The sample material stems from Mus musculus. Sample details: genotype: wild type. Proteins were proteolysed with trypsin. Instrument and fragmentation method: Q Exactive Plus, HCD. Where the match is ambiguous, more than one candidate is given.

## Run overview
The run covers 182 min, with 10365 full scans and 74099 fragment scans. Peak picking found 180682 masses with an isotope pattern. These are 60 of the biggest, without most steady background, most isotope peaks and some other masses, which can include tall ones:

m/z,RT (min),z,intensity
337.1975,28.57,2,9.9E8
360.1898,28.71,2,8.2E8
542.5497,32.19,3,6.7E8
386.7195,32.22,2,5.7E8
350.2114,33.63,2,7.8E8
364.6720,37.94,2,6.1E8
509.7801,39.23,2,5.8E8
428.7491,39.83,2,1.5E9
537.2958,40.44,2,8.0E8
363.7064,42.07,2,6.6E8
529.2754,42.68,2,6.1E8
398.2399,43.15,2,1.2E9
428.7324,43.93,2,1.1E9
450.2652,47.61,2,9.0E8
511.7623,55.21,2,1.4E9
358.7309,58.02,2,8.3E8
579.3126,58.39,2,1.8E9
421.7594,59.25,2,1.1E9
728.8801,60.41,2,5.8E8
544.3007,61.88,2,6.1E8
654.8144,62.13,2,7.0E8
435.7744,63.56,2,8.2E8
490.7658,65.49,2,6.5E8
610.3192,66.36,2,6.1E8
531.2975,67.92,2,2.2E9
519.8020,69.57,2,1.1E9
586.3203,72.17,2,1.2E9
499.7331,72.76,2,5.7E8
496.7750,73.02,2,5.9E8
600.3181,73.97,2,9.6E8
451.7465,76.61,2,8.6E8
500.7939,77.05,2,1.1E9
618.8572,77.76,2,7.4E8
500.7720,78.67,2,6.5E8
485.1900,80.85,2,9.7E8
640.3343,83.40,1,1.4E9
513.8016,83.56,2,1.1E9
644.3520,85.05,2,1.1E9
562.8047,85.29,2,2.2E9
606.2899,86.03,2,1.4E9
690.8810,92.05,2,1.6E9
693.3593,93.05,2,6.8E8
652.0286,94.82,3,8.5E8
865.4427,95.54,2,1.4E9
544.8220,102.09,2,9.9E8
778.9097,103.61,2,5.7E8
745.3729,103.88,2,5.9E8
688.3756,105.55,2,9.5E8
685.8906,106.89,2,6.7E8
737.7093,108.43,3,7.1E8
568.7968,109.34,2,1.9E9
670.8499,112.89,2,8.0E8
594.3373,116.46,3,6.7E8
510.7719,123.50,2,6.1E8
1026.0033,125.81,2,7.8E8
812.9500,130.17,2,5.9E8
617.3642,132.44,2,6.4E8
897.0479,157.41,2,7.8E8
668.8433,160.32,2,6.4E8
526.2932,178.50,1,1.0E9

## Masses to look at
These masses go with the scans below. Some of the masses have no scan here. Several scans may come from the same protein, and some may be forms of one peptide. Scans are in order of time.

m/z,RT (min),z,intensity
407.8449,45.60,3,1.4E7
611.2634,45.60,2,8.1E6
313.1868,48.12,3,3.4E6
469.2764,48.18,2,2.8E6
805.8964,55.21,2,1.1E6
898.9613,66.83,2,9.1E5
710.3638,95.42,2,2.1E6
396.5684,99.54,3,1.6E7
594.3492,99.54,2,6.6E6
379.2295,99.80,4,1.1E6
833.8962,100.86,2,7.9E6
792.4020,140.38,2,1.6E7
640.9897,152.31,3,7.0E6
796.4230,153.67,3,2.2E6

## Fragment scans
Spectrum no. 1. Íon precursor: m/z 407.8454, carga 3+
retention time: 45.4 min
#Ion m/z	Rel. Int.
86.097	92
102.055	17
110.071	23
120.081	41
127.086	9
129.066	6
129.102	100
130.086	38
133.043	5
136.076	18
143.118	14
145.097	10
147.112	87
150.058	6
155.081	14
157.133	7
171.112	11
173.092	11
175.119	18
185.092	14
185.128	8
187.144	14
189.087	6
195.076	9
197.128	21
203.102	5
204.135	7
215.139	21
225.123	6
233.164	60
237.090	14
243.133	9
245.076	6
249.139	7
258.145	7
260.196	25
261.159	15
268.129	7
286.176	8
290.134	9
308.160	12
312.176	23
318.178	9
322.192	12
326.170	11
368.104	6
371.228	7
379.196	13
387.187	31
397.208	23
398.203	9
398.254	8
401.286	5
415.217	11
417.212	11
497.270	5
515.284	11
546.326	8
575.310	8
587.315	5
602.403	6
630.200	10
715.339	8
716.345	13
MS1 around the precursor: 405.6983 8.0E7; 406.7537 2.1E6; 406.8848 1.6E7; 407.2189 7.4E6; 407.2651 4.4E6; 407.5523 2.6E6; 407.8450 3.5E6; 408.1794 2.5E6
Assignments: 129.102 y1-18; 86.097 immonium L/I; 147.112 y1; 120.081 immonium F; 130.086 y1-17; 260.196 y2; 110.071 immonium H; 102.055 immonium E; 575.310 y5; 371.228 y3-18; 133.043 a1
Proposed sequence: C[Carbamidomethyl]SHFDADEIK (90%)

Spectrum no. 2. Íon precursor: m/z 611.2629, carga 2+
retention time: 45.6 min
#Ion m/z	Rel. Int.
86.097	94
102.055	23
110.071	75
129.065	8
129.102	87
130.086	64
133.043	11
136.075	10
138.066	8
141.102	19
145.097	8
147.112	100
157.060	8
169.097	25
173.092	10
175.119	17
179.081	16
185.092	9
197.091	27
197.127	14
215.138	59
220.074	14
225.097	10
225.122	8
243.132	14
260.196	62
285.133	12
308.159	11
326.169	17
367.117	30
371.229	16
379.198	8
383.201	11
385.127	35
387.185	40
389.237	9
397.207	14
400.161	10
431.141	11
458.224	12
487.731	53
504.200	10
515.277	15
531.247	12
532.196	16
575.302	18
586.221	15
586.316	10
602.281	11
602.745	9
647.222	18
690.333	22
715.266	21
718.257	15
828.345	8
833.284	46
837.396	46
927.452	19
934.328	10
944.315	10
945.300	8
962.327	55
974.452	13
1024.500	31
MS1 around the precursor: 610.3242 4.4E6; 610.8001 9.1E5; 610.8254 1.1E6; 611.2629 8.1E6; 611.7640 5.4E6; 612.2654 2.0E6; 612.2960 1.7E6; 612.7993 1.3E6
Same neutral mass as scan 1, at another charge and at about the same time. Recurring here: that scan's y1, y2 and y5.
Assignments: 147.112 y1; 86.097 immonium L/I; 129.102 y1-18; 110.071 immonium H; 130.086 y1-17; 260.196 y2; 215.138 int. EI-28; 962.327 b8; 487.731 y8^2+; 837.396 y7; 833.284 b7; 385.127 b3; 367.117 b3-18; 102.055 immonium E; 690.333 y6; 647.222 b5; 575.302 y5; 371.229 y3-18; 532.196 b4; 718.257 b6; 243.132 int. EI; 220.074 a2; 974.452 y8; 531.247 y9^2+; 285.133 int. HF; 431.141 int. DADE; 133.043 a1; 225.097 int. SH; 944.315 b8-18; 504.200 a4; 400.161 int. HFD; 934.328 a8; 602.745 parent-17^2+; 389.237 y3; 225.122 int. EI-18
Proposed sequence: C[Carbamidomethyl]SHFDADEIK (99%)

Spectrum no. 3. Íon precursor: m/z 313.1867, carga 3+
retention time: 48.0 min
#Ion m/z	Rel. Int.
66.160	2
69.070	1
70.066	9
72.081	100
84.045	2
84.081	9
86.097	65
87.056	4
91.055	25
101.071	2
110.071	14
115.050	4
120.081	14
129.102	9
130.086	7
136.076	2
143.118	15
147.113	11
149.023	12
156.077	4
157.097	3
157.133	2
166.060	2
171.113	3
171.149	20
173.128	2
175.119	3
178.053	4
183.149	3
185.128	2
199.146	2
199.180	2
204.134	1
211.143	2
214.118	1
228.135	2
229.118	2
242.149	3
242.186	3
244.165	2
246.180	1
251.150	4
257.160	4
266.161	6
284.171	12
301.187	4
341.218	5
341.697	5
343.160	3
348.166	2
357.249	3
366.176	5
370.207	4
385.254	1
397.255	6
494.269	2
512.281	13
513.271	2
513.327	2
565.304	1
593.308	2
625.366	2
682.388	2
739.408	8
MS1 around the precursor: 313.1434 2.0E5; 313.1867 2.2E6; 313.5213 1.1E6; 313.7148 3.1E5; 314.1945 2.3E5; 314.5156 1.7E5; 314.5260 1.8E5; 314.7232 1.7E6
Assignments: 72.081 immonium V; 86.097 immonium L/I; 171.149 a2; 143.118 int. GL-28; 110.071 immonium H; 512.281 y4; 284.171 y2; 147.113 y1; 129.102 y1-18; 84.081 immonium K-17; 739.408 y7; 130.086 y1-17; 266.161 y2-18; 397.255 y3; 341.697 y6^2+; 366.176 int. DIH; 370.207 y7^2+; 87.056 int. GG-28; 251.150 int. IH; 115.050 int. GG; 171.113 int. GL; 157.097 int. VG; 343.160 int. GGLD; 494.269 y4-18; 199.146 b2; 625.366 y5; 682.388 y6; 228.135 y6^3+; 229.118 int. LD; 214.118 int. VGG
Proposed sequence: VVGGLDIHK (99%)

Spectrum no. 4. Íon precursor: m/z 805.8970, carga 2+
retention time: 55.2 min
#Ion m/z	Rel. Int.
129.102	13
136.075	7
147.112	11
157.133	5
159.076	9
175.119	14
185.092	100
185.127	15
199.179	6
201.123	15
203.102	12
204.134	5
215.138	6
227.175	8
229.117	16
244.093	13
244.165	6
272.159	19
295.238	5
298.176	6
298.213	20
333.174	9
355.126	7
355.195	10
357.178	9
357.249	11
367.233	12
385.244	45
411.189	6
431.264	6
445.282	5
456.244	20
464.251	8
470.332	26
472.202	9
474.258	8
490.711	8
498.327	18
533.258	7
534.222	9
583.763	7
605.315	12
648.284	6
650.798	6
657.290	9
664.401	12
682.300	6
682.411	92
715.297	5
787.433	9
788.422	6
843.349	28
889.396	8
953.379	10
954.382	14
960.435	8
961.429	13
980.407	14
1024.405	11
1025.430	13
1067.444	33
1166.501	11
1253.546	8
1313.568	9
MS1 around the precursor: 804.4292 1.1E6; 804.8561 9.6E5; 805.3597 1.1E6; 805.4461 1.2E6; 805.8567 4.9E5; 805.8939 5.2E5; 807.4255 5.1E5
Assignments: 1067.444 y10; 843.349 y8; 298.213 b3; 185.127 b2; 175.119 y1; 980.407 y9; 1166.501 y11; 534.222 y10^2+; 657.290 y12^2+; 1313.568 y12; 490.711 y9^2+; 583.763 y11^2+; 648.284 y12-18^2+; 445.282 b4; 157.133 a2; 715.297 y6
Proposed sequence: ALIFVSHGAGEHC[Carbamidomethyl]GR (99%)
Apparently also in the isolation window: VEQDLAM[Oxidation]GTDAEGEK, charge 2, m/z 804.86; its peaks: 147.112 y1; 229.117 b2; 333.174 y3; 357.178 b3; 472.202 b4; 533.258 y5; 953.379 y9; 961.429 b9

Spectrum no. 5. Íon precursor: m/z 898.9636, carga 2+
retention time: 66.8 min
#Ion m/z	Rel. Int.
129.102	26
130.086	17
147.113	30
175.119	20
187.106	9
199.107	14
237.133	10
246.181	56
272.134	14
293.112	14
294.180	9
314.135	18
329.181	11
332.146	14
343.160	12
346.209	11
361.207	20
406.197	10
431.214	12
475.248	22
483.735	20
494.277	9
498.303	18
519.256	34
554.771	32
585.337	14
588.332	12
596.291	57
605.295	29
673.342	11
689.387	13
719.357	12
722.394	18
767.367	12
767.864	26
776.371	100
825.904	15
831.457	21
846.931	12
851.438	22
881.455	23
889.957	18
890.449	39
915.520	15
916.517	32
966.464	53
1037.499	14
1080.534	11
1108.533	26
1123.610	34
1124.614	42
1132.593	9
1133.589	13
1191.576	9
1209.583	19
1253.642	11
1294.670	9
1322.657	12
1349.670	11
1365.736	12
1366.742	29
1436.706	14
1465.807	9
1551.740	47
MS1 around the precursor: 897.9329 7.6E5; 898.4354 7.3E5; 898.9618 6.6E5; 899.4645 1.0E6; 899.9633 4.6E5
Assignments: 776.371 b14^2+; 596.291 b11-18^2+; 246.181 y2; 966.464 b8; 1551.740 b14; 890.449 parent-17^2+; 519.256 b9^2+; 554.771 b10^2+; 147.113 y1; 605.295 b11^2+; 129.102 y1-18; 767.864 b14-17^2+; 1108.533 b10; 851.438 b7; 475.248 y4; 831.457 y8; 361.207 y3; 483.735 b8^2+; 1209.583 b11; 498.303 b4; 889.957 parent-18^2+; 722.394 b6; 130.086 y1-17; 825.904 b15^2+; 585.337 b5; 1436.706 b13; 1037.499 b9; 272.134 b2; 689.387 y6; 767.367 b14-18^2+; 1322.657 b12; 343.160 int. LND; 588.332 y5; 1080.534 a10; 329.181 int. TLN; 1191.576 b11-18; 1294.670 a12
Proposed sequence: RDLLSHEDAATLNDVK (99%)

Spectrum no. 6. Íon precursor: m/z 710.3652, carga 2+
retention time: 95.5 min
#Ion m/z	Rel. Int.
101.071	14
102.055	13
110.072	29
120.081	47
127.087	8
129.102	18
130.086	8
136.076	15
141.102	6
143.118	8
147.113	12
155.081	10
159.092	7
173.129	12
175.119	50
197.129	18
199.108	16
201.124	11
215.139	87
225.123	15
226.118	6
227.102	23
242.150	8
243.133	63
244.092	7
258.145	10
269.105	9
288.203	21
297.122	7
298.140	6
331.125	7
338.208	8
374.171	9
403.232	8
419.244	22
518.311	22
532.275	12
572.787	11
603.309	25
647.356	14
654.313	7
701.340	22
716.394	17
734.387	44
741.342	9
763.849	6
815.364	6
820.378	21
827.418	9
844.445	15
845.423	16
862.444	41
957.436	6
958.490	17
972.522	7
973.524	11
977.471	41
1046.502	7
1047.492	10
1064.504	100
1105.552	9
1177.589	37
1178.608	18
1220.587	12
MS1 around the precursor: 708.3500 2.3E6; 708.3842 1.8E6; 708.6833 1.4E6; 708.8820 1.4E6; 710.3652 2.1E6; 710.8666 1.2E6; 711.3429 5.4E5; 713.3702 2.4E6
Assignments: 1064.504 y9; 215.139 a2; 243.133 b2; 175.119 y1; 734.387 y6; 977.471 y8; 862.444 y7; 1177.589 y10; 419.244 y3; 518.311 y4; 288.203 y2; 845.423 y7-17; 225.123 b2-18; 101.071 immonium Q; 647.356 y5; 102.055 a1; 173.129 int. LS-28; 201.124 int. LS; 338.208 b3-18; 244.092 int. N[Deamidated]Q; 1046.502 y9-18; 331.125 int. SN[Deamidated]Q
Proposed sequence: ELLSN[Deamidated]QSEVMLR (99%)

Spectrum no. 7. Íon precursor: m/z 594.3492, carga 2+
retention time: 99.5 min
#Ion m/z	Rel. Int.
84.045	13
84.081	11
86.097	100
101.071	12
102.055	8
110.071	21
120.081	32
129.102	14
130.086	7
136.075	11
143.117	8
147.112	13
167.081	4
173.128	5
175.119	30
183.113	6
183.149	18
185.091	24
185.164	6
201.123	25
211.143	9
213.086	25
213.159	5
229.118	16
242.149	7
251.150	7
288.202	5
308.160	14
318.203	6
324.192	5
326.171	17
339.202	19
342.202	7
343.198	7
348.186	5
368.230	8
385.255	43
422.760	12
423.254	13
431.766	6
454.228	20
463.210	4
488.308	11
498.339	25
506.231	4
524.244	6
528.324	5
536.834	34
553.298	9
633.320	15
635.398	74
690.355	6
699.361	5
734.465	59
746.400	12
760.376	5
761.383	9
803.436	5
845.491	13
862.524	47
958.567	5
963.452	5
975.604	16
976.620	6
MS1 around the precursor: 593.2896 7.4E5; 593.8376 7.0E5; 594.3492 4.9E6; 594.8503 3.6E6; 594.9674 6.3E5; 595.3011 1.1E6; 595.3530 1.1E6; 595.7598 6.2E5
Assignments: 86.097 immonium L/I; 635.398 y5; 734.465 y6; 862.524 y7; 385.255 y3; 536.834 y9^2+; 175.119 y1; 213.086 b2; 498.339 y4; 185.091 a2; 110.071 immonium H; 454.228 b4; 339.202 int. PLQ; 183.149 int. PL-28; 326.171 b3; 975.604 y8; 308.160 b3-18; 84.045 immonium Q-17; 845.491 y7-17; 423.254 y7-17^2+; 101.071 immonium Q; 488.308 y8^2+; 211.143 int. PL; 553.298 b5; 368.230 y3-17; 251.150 int. HL; 242.149 int. LQ; 431.766 y7^2+; 318.203 y5^2+; 690.355 b6; 528.324 y9-17^2+; 288.202 y2; 803.436 b7
Proposed sequence: DPLQVHLPLR (99%)

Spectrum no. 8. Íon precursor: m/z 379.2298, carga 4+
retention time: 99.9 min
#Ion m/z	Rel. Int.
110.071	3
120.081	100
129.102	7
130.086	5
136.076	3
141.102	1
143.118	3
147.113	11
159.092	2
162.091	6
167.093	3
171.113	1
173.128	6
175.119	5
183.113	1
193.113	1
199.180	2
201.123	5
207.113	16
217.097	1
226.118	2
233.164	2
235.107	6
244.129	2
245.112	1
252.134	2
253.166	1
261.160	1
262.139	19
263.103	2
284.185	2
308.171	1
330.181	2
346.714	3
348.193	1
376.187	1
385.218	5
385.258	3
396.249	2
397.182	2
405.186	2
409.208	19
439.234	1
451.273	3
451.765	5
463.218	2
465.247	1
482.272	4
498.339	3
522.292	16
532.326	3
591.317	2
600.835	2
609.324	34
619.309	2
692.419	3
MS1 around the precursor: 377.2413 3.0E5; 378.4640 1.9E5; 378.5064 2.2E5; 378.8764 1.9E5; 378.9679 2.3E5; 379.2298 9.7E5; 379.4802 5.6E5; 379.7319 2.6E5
Assignments: 451.765 y7-17^2+; 175.119 y1; 385.218 b3; 482.272 b4; 385.258 y3; 346.714 y5^2+; 498.339 y4; 110.071 immonium H; 692.419 y5; 396.249 y6^2+; 253.166 b2-17; 465.247 b4-17; 193.113 b3^2+
Proposed sequence: LRDPLQVH[Carbamidomethyl]LPLR (40%); else something unlisted (60%)

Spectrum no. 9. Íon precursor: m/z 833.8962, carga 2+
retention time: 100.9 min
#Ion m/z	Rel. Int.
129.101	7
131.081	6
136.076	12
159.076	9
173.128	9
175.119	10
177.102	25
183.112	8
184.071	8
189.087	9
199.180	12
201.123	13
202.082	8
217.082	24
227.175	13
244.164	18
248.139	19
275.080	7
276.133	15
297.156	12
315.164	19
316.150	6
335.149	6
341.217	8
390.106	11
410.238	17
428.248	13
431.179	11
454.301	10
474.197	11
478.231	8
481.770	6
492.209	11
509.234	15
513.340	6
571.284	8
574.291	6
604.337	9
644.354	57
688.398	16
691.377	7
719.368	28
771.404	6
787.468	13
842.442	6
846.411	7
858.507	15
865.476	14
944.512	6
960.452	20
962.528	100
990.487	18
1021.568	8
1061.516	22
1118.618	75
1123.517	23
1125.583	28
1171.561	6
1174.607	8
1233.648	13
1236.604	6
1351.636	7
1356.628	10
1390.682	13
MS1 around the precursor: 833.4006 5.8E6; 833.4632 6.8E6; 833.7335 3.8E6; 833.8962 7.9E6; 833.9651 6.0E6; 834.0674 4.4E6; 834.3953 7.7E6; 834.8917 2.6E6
Assignments: 644.354 y5; 217.082 b2; 1123.517 y9; 960.452 y8; 136.076 immonium Y; 431.179 b4; 175.119 y1; 189.087 a2; 478.231 int. LYNS; 846.411 y7; 1351.636 y11; 1236.604 y10; 335.149 y2; 316.150 b3
Proposed sequence: SEVDLYNSDPLVC[Carbamidomethyl]R (90%)
Apparently also in the isolation window: LINSLYPPGQEPIPK, charge 2, m/z 833.46; its peaks: 227.175 b2; 244.164 y2; 341.217 b3; 428.248 b4; 454.301 y4; 865.476 y8; 962.528 y9

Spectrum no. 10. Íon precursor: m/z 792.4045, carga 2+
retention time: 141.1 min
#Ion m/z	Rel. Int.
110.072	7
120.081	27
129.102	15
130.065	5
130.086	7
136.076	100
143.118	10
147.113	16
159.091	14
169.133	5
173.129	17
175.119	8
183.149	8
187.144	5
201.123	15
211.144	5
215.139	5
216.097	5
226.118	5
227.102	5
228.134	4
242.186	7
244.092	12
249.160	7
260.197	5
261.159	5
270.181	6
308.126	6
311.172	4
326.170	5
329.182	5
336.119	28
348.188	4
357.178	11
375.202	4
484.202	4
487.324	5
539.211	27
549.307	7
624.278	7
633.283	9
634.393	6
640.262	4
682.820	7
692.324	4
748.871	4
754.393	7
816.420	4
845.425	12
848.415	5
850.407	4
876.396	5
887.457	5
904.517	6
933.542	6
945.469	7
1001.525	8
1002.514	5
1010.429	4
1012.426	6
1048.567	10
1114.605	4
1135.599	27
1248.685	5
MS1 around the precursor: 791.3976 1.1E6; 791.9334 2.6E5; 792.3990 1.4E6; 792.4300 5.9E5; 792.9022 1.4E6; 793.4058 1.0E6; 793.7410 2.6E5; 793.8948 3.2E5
Assignments: 136.076 immonium Y; 336.119 b3; 120.081 immonium F; 1135.599 y10; 173.129 int. IS-28; 147.113 y1; 129.102 y1-18; 201.123 int. IS; 1048.567 y9; 242.186 y2-18; 130.086 y1-17; 933.542 y8; 634.393 y5; 308.126 a3; 260.197 y2; 1248.685 y11; 487.324 y4; 261.159 int. LF; 375.202 int. FQV; 228.134 int. QV
Proposed sequence: DGYISN[Deamidated]GELFQVLK (99%)

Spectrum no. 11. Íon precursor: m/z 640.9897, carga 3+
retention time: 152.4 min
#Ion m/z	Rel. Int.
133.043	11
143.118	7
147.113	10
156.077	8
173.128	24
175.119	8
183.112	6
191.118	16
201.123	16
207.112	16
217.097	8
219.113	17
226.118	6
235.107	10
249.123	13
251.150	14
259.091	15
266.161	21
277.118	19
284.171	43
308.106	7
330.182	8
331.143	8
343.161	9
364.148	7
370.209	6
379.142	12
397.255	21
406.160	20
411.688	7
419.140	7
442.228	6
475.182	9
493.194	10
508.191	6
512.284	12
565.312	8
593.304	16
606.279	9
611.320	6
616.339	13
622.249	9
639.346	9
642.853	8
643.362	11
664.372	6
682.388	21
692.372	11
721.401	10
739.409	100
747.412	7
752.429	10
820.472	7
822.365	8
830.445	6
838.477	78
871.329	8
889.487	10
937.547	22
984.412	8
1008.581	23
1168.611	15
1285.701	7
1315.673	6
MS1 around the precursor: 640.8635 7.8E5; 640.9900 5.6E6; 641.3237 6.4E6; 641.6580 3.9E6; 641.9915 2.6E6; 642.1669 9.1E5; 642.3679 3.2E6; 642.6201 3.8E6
Compared with scan 3, the neutral mass is about 983.41 Da heavier. Shared peaks include scan 3's y1, y2, y3, y4, y6, y7 and y7^2+.
Assignments: 739.409 y7; 838.477 y8; 284.171 y2; 173.128 a2; 1008.581 y10; 937.547 y9; 266.161 y2-18; 682.388 y6; 397.255 y3; 406.160 int. FEE; 277.118 int. FE; 207.112 int. SF-28; 201.123 b2; 259.091 int. EE; 1168.611 y11; 251.150 int. IH; 249.123 int. FE-28; 512.284 y4; 379.142 int. FC[Carbamidomethyl]A; 133.043 immonium C(cam); 147.113 y1; 235.107 int. SF; 493.194 int. SFEE; 721.401 y7-18; 343.161 int. GGLD; 606.279 b5; 331.143 int. C[Carbamidomethyl]AV; 330.182 b3-18; 984.412 b8; 217.097 int. SF-18; 364.148 int. SFE; 308.106 int. FC[Carbamidomethyl]; 820.472 y8-18; 1315.673 y12; 370.209 y7^2+; 664.372 y6-18; 183.112 b2-18
Proposed sequence: ISFEEFC[Carbamidomethyl]AVVGGLDIHK (99%)

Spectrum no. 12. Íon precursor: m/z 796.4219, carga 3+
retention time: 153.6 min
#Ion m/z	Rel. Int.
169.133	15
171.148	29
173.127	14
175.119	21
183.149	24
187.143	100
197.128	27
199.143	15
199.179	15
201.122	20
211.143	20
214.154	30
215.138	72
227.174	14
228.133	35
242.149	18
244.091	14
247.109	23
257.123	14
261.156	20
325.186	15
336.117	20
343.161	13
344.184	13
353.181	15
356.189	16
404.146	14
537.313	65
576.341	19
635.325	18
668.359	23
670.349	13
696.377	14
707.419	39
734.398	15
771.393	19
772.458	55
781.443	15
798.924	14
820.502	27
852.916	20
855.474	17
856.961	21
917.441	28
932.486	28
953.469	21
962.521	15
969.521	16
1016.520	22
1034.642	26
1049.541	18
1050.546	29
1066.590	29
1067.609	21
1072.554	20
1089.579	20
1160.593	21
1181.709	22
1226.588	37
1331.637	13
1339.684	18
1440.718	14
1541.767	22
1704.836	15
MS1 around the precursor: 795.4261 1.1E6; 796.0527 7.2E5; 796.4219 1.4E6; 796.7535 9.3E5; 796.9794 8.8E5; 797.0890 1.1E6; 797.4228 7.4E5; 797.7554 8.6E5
Assignments: 187.143 a2; 215.138 b2; 1226.588 y9; 197.128 b2-18; 1541.767 y12; 953.469 y7; 852.916 y13^2+; 261.156 y2; 771.393 y12^2+; 1049.541 y8-17; 1339.684 y10; 356.189 int. VQQ; 1704.836 y13; 696.377 y5; 1440.718 y11; 670.349 y10^2+
Proposed sequence: TLVQQLYTTLC[Carbamidomethyl]IEQH[Carbamidomethyl]QLNK (70%); else something unlisted (30%)

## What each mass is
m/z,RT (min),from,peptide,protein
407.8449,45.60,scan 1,C[Carbamidomethyl]SHFDADEIK,Ppp3r1
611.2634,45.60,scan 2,C[Carbamidomethyl]SHFDADEIK,Ppp3r1
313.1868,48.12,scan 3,VVGGLDIHK,Ppp3r1
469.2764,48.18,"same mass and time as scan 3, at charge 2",VVGGLDIHK,Ppp3r1
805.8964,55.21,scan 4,ALIFVSHGAGEHC[Carbamidomethyl]GR,Mgll
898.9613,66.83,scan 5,RDLLSHEDAATLNDVK,Mcu
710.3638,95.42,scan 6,ELLSN[Deamidated]QSEVMLR,Btbd17
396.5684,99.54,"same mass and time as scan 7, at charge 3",DPLQVHLPLR,Mcu
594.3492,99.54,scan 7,DPLQVHLPLR,Mcu
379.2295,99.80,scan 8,LRDPLQVH[Carbamidomethyl]LPLR (only a guess),"Mcu, if the peptide is right"
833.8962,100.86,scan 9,SEVDLYNSDPLVC[Carbamidomethyl]R,Mgll
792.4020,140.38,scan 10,DGYISN[Deamidated]GELFQVLK,Ppp3r1
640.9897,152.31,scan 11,ISFEEFC[Carbamidomethyl]AVVGGLDIHK,Ppp3r1
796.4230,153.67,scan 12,TLVQQLYTTLC[Carbamidomethyl]IEQH[Carbamidomethyl]QLNK (uncertain),"Mcu, if the peptide is right"

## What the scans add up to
- Scans 1, 2, 3, 10 and 11: 4 peptides of Calcineurin subunit B type 1 (Ppp3r1, Q63810). These scans cover residues 12-21, 104-117 and 148-164 of its 170 residues.
- Scans 4 and 9: 2 peptides of Monoglyceride lipase (Mgll, O35678). These scans cover residues 43-57 and 189-202 of its 303 residues.
- Scans 5 and 7: 2 peptides of Calcium uniporter protein, mitochondrial (Mcu, Q3UMR5). These scans cover residues 164-179 and 335-344 of its 350 residues. Scans 8 and 12 may belong here too.